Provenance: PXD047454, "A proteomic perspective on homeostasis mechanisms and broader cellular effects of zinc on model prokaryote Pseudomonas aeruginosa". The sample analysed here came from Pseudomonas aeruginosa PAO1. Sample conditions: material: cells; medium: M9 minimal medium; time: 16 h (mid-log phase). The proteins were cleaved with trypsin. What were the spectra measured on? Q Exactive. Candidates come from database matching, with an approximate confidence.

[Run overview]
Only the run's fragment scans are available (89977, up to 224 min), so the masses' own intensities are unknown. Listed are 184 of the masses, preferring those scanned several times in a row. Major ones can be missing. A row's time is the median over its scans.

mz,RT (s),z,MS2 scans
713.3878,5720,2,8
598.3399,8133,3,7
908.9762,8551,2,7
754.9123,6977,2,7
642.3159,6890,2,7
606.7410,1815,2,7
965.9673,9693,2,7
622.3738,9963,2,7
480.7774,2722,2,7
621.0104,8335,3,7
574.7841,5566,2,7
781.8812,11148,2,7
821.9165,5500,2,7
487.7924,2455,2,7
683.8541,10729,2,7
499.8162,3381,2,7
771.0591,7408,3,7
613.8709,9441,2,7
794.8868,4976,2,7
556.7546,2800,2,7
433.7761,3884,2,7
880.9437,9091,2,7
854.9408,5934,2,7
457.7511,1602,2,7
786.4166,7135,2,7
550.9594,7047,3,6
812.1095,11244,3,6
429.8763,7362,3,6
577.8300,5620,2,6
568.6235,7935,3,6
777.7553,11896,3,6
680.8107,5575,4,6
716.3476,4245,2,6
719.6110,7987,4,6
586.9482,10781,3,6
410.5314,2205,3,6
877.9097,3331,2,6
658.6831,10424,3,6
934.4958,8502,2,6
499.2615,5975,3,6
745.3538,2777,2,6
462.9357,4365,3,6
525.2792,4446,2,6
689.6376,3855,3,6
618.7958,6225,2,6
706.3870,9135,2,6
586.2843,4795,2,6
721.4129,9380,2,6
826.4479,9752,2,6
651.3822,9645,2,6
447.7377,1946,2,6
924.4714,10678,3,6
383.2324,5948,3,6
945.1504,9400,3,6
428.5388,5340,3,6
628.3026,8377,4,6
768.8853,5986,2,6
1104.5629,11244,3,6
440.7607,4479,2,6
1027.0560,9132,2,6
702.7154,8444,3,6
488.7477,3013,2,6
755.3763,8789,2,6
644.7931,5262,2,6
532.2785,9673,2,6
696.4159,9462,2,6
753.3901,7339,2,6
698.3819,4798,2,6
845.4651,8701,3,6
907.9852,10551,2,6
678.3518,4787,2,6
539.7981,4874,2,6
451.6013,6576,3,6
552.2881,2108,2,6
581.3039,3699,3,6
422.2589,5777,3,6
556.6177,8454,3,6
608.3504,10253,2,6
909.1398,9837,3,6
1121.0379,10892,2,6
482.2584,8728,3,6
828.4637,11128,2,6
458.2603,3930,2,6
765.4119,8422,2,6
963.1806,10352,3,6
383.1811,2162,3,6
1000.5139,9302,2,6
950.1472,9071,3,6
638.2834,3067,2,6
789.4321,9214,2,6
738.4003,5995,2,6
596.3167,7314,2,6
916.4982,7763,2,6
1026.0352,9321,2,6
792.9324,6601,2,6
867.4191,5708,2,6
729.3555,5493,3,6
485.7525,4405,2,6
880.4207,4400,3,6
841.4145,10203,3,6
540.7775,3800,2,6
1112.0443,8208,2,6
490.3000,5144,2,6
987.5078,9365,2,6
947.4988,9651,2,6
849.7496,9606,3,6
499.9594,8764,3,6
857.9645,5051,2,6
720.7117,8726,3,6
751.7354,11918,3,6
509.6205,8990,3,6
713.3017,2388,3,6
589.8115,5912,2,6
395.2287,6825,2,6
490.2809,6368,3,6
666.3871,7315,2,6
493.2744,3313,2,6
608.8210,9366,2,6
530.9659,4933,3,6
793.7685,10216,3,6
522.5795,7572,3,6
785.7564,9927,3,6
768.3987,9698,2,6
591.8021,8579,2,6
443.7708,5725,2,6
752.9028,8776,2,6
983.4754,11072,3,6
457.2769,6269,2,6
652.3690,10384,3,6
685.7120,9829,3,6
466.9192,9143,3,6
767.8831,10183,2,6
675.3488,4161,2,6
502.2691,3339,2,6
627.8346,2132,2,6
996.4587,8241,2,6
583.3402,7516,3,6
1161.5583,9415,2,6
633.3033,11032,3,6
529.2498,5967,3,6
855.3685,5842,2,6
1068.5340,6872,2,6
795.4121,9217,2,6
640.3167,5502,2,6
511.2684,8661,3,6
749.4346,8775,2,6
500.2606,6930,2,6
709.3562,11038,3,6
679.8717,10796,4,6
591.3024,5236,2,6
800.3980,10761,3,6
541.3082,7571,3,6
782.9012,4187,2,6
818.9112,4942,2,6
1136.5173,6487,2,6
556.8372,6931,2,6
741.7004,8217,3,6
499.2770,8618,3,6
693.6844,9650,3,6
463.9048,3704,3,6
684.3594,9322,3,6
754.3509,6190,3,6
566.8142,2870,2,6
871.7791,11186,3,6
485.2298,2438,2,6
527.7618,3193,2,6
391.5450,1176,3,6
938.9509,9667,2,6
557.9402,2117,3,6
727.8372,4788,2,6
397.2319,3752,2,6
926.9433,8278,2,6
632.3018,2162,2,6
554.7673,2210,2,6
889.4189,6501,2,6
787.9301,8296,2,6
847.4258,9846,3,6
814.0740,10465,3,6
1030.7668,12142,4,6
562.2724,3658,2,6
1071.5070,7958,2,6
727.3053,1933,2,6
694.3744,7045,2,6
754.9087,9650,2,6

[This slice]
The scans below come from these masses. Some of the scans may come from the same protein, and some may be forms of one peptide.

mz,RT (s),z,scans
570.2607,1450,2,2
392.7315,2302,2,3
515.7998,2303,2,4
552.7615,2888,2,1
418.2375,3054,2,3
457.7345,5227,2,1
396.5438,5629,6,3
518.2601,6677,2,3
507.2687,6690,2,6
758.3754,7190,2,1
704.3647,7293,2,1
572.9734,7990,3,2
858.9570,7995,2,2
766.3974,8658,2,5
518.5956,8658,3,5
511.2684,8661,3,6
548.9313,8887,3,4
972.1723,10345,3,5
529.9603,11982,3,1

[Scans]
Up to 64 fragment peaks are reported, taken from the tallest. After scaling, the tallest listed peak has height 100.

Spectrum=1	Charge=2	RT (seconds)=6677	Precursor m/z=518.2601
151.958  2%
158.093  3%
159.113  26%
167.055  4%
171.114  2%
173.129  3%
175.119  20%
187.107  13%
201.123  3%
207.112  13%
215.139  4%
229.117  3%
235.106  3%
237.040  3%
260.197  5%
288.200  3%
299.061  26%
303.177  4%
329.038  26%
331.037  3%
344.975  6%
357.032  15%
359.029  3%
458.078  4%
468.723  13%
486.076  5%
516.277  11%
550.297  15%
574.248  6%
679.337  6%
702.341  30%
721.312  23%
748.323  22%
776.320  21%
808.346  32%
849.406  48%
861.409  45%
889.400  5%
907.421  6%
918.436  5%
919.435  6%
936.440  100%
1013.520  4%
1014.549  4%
Candidate: VSFGEYALK and a sodium ion in place of a proton (+21.982 Da), position not fixed by the fragments (90%)
Protein: Large ribosomal subunit protein uL16 (rplP, Q9HWE2)
Peak labels:
- a2, 159.113
- b2, 187.107
- SF-CO internal, 207.112
- SF internal, 235.106
- y2, 260.197
- y8(2+), 468.723
- y6, 702.341
- a7, 748.323
- b7, 776.320
- y7, 849.406
- a8, 861.409
- b8, 889.400
- y8-H2O, 918.436
- y8, 936.440

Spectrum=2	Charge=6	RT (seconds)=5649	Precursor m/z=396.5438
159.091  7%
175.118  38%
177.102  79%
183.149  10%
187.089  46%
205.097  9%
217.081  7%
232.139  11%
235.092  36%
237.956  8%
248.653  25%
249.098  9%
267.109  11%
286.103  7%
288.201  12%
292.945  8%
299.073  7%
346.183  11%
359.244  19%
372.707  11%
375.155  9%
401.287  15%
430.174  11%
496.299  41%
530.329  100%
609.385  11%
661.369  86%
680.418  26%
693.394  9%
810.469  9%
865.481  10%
Candidate: no confident match

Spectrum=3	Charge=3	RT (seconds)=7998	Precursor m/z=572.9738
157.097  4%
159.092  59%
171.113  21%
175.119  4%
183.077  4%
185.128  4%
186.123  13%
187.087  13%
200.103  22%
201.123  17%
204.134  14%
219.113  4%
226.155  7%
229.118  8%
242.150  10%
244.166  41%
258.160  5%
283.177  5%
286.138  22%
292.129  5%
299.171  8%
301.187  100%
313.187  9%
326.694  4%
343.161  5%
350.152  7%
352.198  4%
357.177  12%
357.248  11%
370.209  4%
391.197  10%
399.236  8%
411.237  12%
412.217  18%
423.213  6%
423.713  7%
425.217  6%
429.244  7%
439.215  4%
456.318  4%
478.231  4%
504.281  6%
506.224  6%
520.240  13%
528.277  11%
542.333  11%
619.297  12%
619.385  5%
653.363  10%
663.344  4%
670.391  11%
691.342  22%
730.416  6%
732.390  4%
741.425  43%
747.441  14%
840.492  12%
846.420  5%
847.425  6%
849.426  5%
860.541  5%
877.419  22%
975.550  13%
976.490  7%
Candidate: GKGGVEYWVAQIQPGK (99%)
Protein: Large ribosomal subunit protein uL16 (rplP, Q9HWE2)
Peak labels:
- GV internal, 157.097
- imm W, 159.092
- VA internal, 171.113
- b2, 186.123
- AQ internal, 200.103
- VE-CO internal, 201.123
- y2, 204.134
- VE internal, 229.118
- QI internal, 242.150
- y3-H2O, 283.177
- GVE internal, 286.138
- VAQ internal, 299.171
- y3, 301.187
- AQI internal, 313.187
- GGVE internal, 343.161
- YW internal, 350.152
- QIQ internal, 370.209
- b5, 399.236
- y4-H2O, 411.237
- y4-NH3, 412.217
- y4, 429.244
- b8(2+), 439.215
- b6, 528.277
- y5, 542.333
- y6-NH3, 653.363
- a7, 663.344
- y6, 670.391
- b7, 691.342
- y7, 741.425
- y8, 840.492
- a8, 849.426
- b8, 877.419
- b9, 976.490

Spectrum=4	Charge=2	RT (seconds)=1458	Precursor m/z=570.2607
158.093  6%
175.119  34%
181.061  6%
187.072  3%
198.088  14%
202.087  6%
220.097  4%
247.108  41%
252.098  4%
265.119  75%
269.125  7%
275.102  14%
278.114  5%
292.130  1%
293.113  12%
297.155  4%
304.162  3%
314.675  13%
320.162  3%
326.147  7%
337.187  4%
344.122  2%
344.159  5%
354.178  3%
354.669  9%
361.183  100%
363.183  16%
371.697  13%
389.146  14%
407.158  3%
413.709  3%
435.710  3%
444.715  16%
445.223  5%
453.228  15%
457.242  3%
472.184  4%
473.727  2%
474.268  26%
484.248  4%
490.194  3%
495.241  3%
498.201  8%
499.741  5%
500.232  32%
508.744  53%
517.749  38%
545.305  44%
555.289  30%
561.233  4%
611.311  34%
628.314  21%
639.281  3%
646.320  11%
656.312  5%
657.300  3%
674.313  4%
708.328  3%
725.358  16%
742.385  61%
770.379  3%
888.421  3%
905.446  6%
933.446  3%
Candidate: YQDFQPGER (85%)
Protein: DUF3859 domain-containing protein (PA1606, Q9I3B5)
Peak labels:
- y1-NH3, 158.093
- y1, 175.119
- b2-NH3, 275.102
- b2, 292.130
- y2, 304.162
- y3-NH3, 344.159
- y3, 361.183
- b3-H2O, 389.146
- b3, 407.158

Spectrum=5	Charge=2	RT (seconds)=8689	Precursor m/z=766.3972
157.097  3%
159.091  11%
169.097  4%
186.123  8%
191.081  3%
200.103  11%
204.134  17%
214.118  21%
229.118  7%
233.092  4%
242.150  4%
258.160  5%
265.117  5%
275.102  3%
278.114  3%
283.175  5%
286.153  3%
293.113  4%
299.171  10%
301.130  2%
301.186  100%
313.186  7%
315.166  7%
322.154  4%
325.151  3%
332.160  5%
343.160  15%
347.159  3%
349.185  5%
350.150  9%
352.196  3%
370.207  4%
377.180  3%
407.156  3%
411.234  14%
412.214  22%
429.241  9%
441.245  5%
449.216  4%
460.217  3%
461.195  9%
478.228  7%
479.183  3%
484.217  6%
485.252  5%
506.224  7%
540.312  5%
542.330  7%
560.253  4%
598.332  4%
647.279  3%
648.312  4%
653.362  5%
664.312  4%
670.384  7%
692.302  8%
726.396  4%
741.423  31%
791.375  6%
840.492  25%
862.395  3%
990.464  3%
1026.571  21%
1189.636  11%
Compared with scan 3, the neutral mass is about 185.12 Da lighter. The peaks in common include scan 3's y2, y3, y4, y5, y6, y7 and y8. Moved by the same mass: that scan's b5 to 214.118 (b3 here), b6 to 343.160 (b4 here), b7 to 506.224 (b5 here), b8 to 692.302 (b6 here), b9 to 791.375 (b7 here).
Candidate: GGVEYWVAQIQPGK (99%)
Protein: Large ribosomal subunit protein uL16 (rplP, Q9HWE2)
Peak labels:
- GV internal, 157.097
- imm W, 159.091
- a3, 186.123
- AQ internal, 200.103
- y2, 204.134
- b3, 214.118
- VE internal, 229.118
- QI internal, 242.150
- WV-CO internal, 258.160
- EY-CO internal, 265.117
- EY-H2O internal, 275.102
- y3-H2O, 283.175
- WV internal, 286.153
- EY internal, 293.113
- VAQ internal, 299.171
- y3, 301.186
- AQI internal, 313.186
- a4, 315.166
- YW-CO internal, 322.154
- b4-H2O, 325.151
- b4, 343.160
- YW internal, 350.150
- QIQ internal, 370.207
- y4-H2O, 411.234
- y4-NH3, 412.214
- y4, 429.241
- AQIQ internal, 441.245
- YWV internal, 449.216
- a5, 478.228
- WVAQ internal, 485.252
- b5, 506.224
- y5, 542.330
- y6-NH3, 653.362
- a6, 664.312
- y6, 670.384
- b6, 692.302
- y7, 741.423
- b7, 791.375
- y8, 840.492
- b9, 990.464
- y9, 1026.571
- y10, 1189.636

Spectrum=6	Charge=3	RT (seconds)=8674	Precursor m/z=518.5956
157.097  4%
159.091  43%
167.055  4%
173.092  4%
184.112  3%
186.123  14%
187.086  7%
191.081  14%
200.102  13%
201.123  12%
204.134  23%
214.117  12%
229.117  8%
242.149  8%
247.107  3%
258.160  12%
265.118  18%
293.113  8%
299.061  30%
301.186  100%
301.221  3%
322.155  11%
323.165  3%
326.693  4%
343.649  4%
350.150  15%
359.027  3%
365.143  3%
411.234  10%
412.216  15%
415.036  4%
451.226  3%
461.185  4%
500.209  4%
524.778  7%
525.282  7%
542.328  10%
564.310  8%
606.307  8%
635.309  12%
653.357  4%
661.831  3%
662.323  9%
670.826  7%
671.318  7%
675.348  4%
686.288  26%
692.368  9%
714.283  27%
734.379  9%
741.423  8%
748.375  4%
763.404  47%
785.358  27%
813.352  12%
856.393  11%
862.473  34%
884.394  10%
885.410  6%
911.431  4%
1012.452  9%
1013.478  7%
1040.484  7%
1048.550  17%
Candidate: not identified

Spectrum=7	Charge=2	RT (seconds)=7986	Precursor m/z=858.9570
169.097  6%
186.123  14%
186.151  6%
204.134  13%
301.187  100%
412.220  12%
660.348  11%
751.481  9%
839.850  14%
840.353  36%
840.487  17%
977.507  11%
Same neutral mass as scan 3, at another charge and at about the same time. The peaks in common include scan 3's b2, y2, y3 and y8.
Candidate: GKGGVEYWVAQIQPGK (90%)
Protein: Large ribosomal subunit protein uL16 (rplP, Q9HWE2)
Peak labels:
- b2-NH3, 169.097
- b2, 186.123
- y2, 204.134
- y3, 301.187
- y4-NH3, 412.220
- y8, 840.487

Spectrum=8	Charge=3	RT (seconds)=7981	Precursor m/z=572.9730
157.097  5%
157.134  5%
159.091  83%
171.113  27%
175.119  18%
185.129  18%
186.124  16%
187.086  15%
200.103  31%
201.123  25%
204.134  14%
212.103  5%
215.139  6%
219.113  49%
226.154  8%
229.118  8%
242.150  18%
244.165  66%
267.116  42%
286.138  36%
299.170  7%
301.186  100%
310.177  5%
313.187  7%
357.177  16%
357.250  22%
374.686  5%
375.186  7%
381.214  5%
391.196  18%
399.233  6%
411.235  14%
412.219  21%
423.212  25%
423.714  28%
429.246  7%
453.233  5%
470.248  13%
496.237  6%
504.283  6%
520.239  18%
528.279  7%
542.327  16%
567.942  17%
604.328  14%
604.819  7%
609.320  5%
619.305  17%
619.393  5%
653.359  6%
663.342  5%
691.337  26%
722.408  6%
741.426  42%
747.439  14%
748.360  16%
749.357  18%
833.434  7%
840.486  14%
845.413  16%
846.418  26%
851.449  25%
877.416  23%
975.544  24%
The same neutral mass as scan 7, in a different charge state and at about the same time. Shared peaks include scan 7's b2, y2, y3 and y8.
Candidate: GKGGVEYWVAQIQPGK (99%)
Protein: Large ribosomal subunit protein uL16 (rplP, Q9HWE2)
Peak labels:
- imm W, 159.091
- b2, 186.124
- y2, 204.134
- GVE internal, 286.138
- VAQ internal, 299.170
- y3, 301.186
- AQI internal, 313.187
- b5, 399.233
- y4-H2O, 411.235
- y4-NH3, 412.219
- y4, 429.246
- b6, 528.279
- y5, 542.327
- y6-NH3, 653.359
- a7, 663.342
- b7, 691.337
- y7, 741.426
- y8, 840.486
- b8, 877.416

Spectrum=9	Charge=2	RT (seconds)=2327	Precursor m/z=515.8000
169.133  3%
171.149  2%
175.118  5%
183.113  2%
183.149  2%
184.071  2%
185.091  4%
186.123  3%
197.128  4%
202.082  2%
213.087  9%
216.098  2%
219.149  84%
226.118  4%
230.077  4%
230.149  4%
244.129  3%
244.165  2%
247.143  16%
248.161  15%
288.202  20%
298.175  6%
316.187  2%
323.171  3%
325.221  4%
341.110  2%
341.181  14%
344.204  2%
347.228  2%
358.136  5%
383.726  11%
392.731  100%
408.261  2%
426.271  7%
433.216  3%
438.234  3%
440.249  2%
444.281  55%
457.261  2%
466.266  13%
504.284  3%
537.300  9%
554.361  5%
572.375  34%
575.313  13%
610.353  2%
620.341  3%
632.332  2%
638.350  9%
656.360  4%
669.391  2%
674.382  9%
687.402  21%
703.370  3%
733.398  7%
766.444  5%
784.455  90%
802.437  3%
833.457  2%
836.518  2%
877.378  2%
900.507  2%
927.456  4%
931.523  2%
Candidate: VFPDKPVTK (99%)
Protein: Large ribosomal subunit protein uL16 (rplP, Q9HWE2)
Peak labels:
- PV-CO internal, 169.133
- PD-CO internal, 185.091
- PV internal, 197.128
- PD internal, 213.087
- a2, 219.149
- y2-H2O, 230.149
- DK internal, 244.129
- b2, 247.143
- y2, 248.161
- PVT internal, 298.175
- KPV internal, 325.221
- PDK internal, 341.181
- y6(2+), 344.204
- y3, 347.228
- y7-H2O(2+), 383.726
- y7(2+), 392.731
- y4-H2O, 426.271
- PDKP internal, 438.234
- DKPV internal, 440.249
- y4, 444.281
- y8-H2O(2+), 457.261
- y8(2+), 466.266
- PDKPV internal, 537.300
- y5-H2O, 554.361
- y5, 572.375
- PDKPVT internal, 638.350
- y6-H2O, 669.391
- y6, 687.402
- y7-H2O, 766.444
- y7, 784.455
- y8, 931.523

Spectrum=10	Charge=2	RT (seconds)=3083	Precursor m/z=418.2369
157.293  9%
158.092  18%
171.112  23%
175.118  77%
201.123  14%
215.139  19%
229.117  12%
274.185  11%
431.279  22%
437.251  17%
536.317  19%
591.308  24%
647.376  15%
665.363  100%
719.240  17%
Candidate: AVEVVYR (98%)
Protein: YebG family protein (PA3413, Q9HYJ2)
Peak labels:
- y1-NH3, 158.092
- b2, 171.112
- y1, 175.118
- VE-CO internal, 201.123
- VE internal, 229.117
- y3, 437.251
- y4, 536.317
- y5, 665.363

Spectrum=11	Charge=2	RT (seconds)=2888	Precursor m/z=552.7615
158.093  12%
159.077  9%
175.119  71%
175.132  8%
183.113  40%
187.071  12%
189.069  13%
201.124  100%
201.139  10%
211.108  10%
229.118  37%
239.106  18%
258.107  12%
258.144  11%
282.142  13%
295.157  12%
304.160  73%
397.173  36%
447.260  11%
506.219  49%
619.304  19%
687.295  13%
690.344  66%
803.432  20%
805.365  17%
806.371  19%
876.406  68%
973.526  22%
Candidate: EVADAISDER (99%)
Protein: 4-hydroxythreonine-4-phosphate dehydrogenase (pdxA, Q9I5U4)
Peak labels:
- y1-NH3, 158.093
- AD-CO internal, 159.077
- y1, 175.119
- AD internal, 187.071
- a2, 201.124
- b2-H2O, 211.108
- b2, 229.118
- ADA internal, 258.107
- b3-H2O, 282.142
- y2, 304.160
- b4-H2O, 397.173
- y4, 506.219
- y5, 619.304
- y6, 690.344
- y7, 805.365
- y8, 876.406

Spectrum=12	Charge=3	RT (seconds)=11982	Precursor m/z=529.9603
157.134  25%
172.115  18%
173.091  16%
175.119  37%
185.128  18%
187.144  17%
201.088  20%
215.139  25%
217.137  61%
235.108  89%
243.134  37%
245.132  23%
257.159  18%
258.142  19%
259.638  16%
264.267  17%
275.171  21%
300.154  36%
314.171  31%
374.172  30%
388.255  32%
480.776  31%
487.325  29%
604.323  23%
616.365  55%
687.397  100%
Candidate: MLELAETLAEVLQK (99%)
Protein: YebG family protein (PA3413, Q9HYJ2)
Peak labels:
- LA-CO internal, 157.134
- AE-CO internal, 173.091
- LA internal, 185.128
- TL-CO internal, 187.144
- AE internal, 201.088
- TL internal, 215.139
- a2, 217.137
- LE internal, 243.134
- b2, 245.132
- y2-H2O, 257.159
- y2-NH3, 258.142
- y2, 275.171
- AEV internal, 300.154
- ELA internal, 314.171
- b3, 374.172
- y3, 388.255
- y4, 487.325
- y5, 616.365
- y6, 687.397

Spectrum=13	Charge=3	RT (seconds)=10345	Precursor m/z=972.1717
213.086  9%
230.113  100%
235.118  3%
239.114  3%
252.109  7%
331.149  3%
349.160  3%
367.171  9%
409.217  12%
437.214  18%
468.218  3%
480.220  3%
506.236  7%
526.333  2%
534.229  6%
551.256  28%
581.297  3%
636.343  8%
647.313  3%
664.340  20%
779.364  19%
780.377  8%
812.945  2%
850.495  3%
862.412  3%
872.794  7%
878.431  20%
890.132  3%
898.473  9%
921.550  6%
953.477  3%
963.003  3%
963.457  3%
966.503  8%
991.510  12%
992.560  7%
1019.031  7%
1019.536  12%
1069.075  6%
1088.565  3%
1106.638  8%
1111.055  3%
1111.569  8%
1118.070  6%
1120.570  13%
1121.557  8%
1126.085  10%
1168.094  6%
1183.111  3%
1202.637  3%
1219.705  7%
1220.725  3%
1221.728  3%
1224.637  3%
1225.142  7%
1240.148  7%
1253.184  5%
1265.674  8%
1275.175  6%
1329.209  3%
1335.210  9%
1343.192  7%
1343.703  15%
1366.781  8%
Candidate: unknown

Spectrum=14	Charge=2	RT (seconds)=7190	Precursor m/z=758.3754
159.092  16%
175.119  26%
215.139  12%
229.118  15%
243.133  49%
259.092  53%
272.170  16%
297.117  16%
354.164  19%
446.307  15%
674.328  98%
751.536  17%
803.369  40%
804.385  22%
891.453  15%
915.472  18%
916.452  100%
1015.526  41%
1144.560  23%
Candidate: EEIEVIEPC[Carbamidomethyl]LER (90%)
Protein: 4-hydroxythreonine-4-phosphate dehydrogenase (pdxA, Q9I5U4)
Peak labels:
- y1, 175.119
- EI-CO internal, 215.139
- EV internal, 229.118
- EI internal, 243.133
- b2, 259.092
- b3-H2O, 354.164
- y5, 674.328
- y6, 803.369
- y7, 916.452
- y8, 1015.526
- y9, 1144.560

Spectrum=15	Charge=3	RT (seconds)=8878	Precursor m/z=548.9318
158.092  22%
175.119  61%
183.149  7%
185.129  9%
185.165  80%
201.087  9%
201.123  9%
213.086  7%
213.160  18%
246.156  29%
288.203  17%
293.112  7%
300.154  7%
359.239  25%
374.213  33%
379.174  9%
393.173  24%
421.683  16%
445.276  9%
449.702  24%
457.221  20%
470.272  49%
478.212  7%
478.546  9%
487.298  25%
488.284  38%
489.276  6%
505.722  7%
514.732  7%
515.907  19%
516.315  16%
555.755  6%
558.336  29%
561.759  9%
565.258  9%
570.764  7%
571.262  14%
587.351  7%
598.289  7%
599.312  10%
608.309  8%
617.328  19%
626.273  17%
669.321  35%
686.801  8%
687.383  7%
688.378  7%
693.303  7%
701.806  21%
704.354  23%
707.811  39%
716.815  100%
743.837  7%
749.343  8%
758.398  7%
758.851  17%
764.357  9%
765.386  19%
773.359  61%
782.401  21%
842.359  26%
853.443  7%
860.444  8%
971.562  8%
Candidate: VLYEIEGVSEELAR + a calcium ion in place of two protons (+37.947 Da) (site open) (90%)
Protein: Large ribosomal subunit protein uL16 (rplP, Q9HWE2)
Peak labels:
- y1-NH3, 158.092
- y1, 175.119
- LA internal, 185.129
- a2, 185.165
- b2, 213.160
- y2, 246.156
- YE internal, 293.112
- y3, 359.239
- y4-H2O, 470.272
- y12(3+), 478.212
- y12(3+) 13C, 478.546
- y4, 488.284
- y13(3+), 515.907
- y10-H2O(2+), 561.759
- y10(2+), 570.764
- y5-H2O, 599.312
- y5, 617.328
- y11-H2O(2+), 626.273
- y6, 704.354
- y12-H2O(2+), 707.811
- y12(2+), 716.815
- y13-H2O(2+), 764.357
- y13(2+), 773.359
- b7, 842.359
- y8, 860.444

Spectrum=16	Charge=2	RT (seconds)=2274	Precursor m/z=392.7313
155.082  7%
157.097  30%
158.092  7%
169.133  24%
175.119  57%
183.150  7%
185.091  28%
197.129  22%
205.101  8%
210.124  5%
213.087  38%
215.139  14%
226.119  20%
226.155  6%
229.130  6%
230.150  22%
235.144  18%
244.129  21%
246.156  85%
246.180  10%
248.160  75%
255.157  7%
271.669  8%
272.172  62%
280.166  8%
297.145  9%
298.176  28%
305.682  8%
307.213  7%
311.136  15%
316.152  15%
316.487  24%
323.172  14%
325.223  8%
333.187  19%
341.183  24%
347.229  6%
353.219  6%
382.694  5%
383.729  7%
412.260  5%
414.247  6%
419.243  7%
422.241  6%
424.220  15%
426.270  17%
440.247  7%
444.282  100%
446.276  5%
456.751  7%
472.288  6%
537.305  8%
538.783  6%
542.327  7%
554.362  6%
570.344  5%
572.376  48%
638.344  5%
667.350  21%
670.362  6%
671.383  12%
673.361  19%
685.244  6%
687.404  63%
Relative to scan 9, the neutral mass is about 246.14 Da lighter. Shared peaks include scan 9's y2, y3, y4, y5 and y6.
Candidate: PDKPVTK (99%)
Protein: Large ribosomal subunit protein uL16 (rplP, Q9HWE2)
Peak labels:
- a2, 185.091
- b2, 213.087
- y2-H2O, 230.150
- y2, 248.160
- PVT-H2O internal, 280.166
- PVT internal, 298.176
- b3-H2O, 323.172
- KPV internal, 325.223
- b3, 341.183
- y3, 347.229
- p-H2O(2+), 383.729
- y4-H2O, 426.270
- DKPV internal, 440.247
- y4, 444.282
- b5, 537.305
- y5-H2O, 554.362
- y5, 572.376
- y6, 687.404

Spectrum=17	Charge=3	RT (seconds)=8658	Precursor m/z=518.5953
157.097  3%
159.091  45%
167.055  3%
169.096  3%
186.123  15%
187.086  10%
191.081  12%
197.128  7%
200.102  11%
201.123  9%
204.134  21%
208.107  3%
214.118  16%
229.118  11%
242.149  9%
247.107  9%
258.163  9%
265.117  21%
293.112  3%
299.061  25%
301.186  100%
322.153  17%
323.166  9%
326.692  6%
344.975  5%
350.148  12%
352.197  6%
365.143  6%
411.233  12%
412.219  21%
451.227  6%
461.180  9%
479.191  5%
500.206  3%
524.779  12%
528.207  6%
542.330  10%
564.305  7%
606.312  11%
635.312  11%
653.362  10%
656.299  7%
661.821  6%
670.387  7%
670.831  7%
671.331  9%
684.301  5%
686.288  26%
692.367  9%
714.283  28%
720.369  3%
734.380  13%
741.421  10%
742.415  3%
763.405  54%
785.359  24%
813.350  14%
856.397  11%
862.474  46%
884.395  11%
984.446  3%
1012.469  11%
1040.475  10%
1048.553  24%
Against scan 5, the neutral mass is about 21.98 Da heavier. Shared peaks include that scan's b3, y2, y3, y5, y6 and y7. Shifted by that mass: that scan's b4 to 365.143, b5 to 528.207, b6 to 714.283, b7 to 813.350.
Candidate: GGVEYWVAQIQPGK plus a sodium ion in place of a proton (+21.982 Da), site not determined (90%)
Protein: Large ribosomal subunit protein uL16 (rplP, Q9HWE2)
Peak labels:
- imm W, 159.091
- a3, 186.123
- y2, 204.134
- b3, 214.118
- y3, 301.186
- b4, 365.143
- y4-H2O, 411.233
- y4-NH3, 412.219
- b5, 528.207
- y5, 542.330
- y6-NH3, 653.362
- y11-H2O(2+), 661.821
- y6, 670.387
- y11(2+), 670.831
- y11(2+) 13C, 671.331
- a6, 686.288
- b6, 714.283
- y12(2+), 720.369
- y7, 741.421
- a7, 785.359
- b7, 813.350
- a8, 856.397
- b8, 884.395

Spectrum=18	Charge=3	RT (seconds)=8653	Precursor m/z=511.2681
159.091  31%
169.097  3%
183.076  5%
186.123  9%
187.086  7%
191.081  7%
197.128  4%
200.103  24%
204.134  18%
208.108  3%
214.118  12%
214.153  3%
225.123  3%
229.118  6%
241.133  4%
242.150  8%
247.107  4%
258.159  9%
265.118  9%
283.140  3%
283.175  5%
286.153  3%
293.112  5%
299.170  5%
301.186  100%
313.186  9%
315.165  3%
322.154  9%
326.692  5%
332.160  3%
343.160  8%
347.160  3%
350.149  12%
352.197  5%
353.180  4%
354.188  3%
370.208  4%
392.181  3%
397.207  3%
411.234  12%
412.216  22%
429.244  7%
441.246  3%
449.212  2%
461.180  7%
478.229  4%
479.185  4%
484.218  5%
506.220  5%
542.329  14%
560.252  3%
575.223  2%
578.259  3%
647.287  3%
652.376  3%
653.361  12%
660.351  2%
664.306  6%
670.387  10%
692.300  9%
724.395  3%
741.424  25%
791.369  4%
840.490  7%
The same neutral mass as scan 5, at another charge. The peaks in common include scan 5's b7, y2, y3, y4, y5, y6, y7 and y8.
Candidate: GGVEYWVAQIQPGK (99%)
Protein: Large ribosomal subunit protein uL16 (rplP, Q9HWE2)
Peak labels:
- imm W, 159.091
- a3, 186.123
- AQ internal, 200.103
- y2, 204.134
- b3, 214.118
- QI-CO internal, 214.153
- VE internal, 229.118
- QI internal, 242.150
- WV-CO internal, 258.159
- EY-CO internal, 265.118
- QPG internal, 283.140
- y3-H2O, 283.175
- WV internal, 286.153
- EY internal, 293.112
- VAQ internal, 299.170
- y3, 301.186
- AQI internal, 313.186
- a4, 315.165
- YW-CO internal, 322.154
- b4, 343.160
- YW internal, 350.149
- QIQ internal, 370.208
- VEY internal, 392.181
- y4-H2O, 411.234
- y4-NH3, 412.216
- y4, 429.244
- AQIQ internal, 441.246
- a5, 478.229
- b5, 506.220
- y5, 542.329
- VEYW internal, 578.259
- y6-NH3, 653.361
- a6, 664.306
- y6, 670.387
- b6, 692.300
- y7-NH3, 724.395
- y7, 741.424
- b7, 791.369
- y8, 840.490

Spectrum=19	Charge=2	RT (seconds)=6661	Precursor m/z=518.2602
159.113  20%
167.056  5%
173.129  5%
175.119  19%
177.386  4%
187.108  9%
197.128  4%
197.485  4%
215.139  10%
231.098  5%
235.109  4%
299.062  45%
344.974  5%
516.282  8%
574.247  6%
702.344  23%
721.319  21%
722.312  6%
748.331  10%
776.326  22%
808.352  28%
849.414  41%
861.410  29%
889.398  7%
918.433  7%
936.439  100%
Same precursor as scan 1 and at about the same time. Recurring here: scan 1's b2, b7, y6, y7 and y8.
Candidate: VSFGEYALK + a sodium ion in place of a proton (+21.982 Da) (site open) (90%)
Protein: Large ribosomal subunit protein uL16 (rplP, Q9HWE2)
Peak labels:
- a2, 159.113
- b2, 187.108
- SF internal, 235.109
- y6, 702.344
- a7, 748.331
- b7, 776.326
- y7, 849.414
- y8-H2O, 918.433
- y8, 936.439

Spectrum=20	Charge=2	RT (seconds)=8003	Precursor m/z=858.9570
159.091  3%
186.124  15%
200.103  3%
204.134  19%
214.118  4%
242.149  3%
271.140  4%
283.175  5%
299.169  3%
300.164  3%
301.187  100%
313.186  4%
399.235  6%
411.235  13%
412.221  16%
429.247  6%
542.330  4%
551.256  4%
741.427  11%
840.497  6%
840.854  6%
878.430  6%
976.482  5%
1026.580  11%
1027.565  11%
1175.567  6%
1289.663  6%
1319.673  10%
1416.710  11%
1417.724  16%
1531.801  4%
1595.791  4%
Same precursor as scan 7 and at about the same time. The peaks in common include scan 7's b2, y2, y3 and y8.
Candidate: GKGGVEYWVAQIQPGK (99%)
Protein: Large ribosomal subunit protein uL16 (rplP, Q9HWE2)
Peak labels:
- imm W, 159.091
- b2, 186.124
- AQ internal, 200.103
- y2, 204.134
- GGV internal, 214.118
- QI internal, 242.149
- y3-H2O, 283.175
- VAQ internal, 299.169
- b4, 300.164
- y3, 301.187
- AQI internal, 313.186
- b5, 399.235
- y4-H2O, 411.235
- y4-NH3, 412.221
- y4, 429.247
- y5, 542.330
- y7, 741.427
- y8, 840.497
- b9, 976.482
- y9, 1026.580
- b11, 1175.567
- b13, 1416.710
- y12, 1417.724
- y14, 1531.801

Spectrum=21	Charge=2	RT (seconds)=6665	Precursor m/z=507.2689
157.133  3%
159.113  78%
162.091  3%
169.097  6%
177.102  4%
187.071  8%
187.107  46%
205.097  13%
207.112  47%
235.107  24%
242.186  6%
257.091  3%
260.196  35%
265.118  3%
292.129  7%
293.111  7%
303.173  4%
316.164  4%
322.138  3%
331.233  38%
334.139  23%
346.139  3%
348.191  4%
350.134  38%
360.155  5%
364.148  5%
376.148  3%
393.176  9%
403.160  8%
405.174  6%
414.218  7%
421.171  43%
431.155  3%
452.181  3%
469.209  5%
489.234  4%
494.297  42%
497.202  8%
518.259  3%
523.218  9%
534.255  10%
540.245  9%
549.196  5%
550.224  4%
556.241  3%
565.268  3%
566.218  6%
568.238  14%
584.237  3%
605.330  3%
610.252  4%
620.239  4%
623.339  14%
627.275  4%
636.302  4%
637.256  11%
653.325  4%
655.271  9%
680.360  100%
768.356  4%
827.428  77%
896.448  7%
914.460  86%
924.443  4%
Compared with scan 1, the neutral mass is about 21.98 Da lighter. The peaks in common include scan 1's b2 and y2. Shifted by that mass: scan 1's y6 to 680.360, y7 to 827.428, y8 to 914.460.
Candidate: VSFGEYALK (99%)
Protein: Large ribosomal subunit protein uL16 (rplP, Q9HWE2)
Peak labels:
- a2, 159.113
- b2-H2O, 169.097
- FG-CO internal, 177.102
- GE internal, 187.071
- b2, 187.107
- FG internal, 205.097
- SF-CO internal, 207.112
- SF internal, 235.107
- y2-H2O, 242.186
- y2, 260.196
- EY-CO internal, 265.118
- SFG internal, 292.129
- EY internal, 293.111
- b3-H2O, 316.164
- y3, 331.233
- FGE internal, 334.139
- EYA-H2O internal, 346.139
- YAL internal, 348.191
- GEY internal, 350.134
- EYA internal, 364.148
- y7(2+), 414.218
- SFGE internal, 421.171
- y4, 494.297
- FGEY internal, 497.202
- y5-H2O, 605.330
- y5, 623.339
- y6, 680.360
- y7, 827.428
- y8-H2O, 896.448
- y8, 914.460

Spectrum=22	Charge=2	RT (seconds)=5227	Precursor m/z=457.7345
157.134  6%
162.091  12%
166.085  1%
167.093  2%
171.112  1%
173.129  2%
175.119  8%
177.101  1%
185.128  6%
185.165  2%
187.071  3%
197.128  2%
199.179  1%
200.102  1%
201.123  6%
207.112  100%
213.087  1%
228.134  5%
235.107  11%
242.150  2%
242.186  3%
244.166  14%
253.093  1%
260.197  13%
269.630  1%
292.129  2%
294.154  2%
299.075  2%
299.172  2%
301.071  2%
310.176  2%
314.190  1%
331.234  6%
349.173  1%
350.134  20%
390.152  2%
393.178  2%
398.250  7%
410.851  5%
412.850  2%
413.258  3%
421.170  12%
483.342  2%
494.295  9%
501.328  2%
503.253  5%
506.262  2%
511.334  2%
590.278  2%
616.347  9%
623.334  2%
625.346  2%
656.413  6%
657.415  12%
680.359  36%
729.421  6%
Relative to scan 21, this peptide measures about 99.07 Da lighter. The peaks in common include scan 21's y2, y3, y4, y5 and y6.
Candidate: SFGEYALK (98%)
Protein: Large ribosomal subunit protein uL16 (rplP, Q9HWE2)
Peak labels:
- AL-CO internal, 157.134
- AL internal, 185.128
- GE internal, 187.071
- a2, 207.112
- b2, 235.107
- y2-H2O, 242.186
- y2, 260.197
- b3, 292.129
- y3, 331.234
- GEY internal, 350.134
- a4, 393.178
- b4, 421.170
- y4, 494.295
- y5, 623.334
- y6, 680.359

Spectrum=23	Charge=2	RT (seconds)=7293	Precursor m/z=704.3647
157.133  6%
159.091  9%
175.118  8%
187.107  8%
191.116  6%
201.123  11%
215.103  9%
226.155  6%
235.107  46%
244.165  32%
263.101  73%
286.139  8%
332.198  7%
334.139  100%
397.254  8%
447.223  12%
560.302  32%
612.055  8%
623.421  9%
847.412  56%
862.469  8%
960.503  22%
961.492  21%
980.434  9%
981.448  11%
Candidate: no peptide assigned

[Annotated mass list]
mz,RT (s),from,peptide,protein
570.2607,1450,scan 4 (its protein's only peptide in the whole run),YQDFQPGER,DUF3859 domain-containing protein (Q9I3B5) (rests on one peptide)
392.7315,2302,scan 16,PDKPVTK,rplP
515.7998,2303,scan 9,VFPDKPVTK,rplP
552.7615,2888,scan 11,EVADAISDER,pdxA
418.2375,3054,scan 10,AVEVVYR,YebG family protein (Q9HYJ2)
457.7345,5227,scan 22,SFGEYALK,rplP
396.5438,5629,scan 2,unassigned,-
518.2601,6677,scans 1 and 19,VSFGEYALK with a sodium ion in place of a proton (+21.982 Da) (unlocalised),rplP
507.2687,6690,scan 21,VSFGEYALK,rplP
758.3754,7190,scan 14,EEIEVIEPC[Carbamidomethyl]LER,pdxA
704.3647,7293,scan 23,unassigned,-
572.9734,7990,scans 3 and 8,GKGGVEYWVAQIQPGK,rplP
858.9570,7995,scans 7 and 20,GKGGVEYWVAQIQPGK,rplP
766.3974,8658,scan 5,GGVEYWVAQIQPGK,rplP
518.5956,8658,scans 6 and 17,GGVEYWVAQIQPGK + a sodium ion in place of a proton (+21.982 Da) (site open),rplP
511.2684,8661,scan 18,GGVEYWVAQIQPGK,rplP
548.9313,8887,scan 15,VLYEIEGVSEELAR with a calcium ion in place of two protons (+37.947 Da) (unlocalised),rplP
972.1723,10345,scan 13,unassigned,-
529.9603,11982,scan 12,MLELAETLAEVLQK,YebG family protein (Q9HYJ2)

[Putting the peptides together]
- Scans 1, 3, 5, 7, 8, 9, 15, 16, 17, 18, 19, 20, 21 and 22: 7 peptides of Large ribosomal subunit protein uL16 (rplP, Q9HWE2). These scans cover residues 27-35, 68-76 and 86-115 of its 137 residues.
- Scans 10 and 12: 2 peptides of YebG family protein (PA3413, Q9HYJ2). These scans cover residues 2-8 and 29-42 of its 88 residues.
- Scans 11 and 14: 2 peptides of 4-hydroxythreonine-4-phosphate dehydrogenase (pdxA, Q9I5U4). These scans cover residues 170-179 and 220-231 of its 328 residues.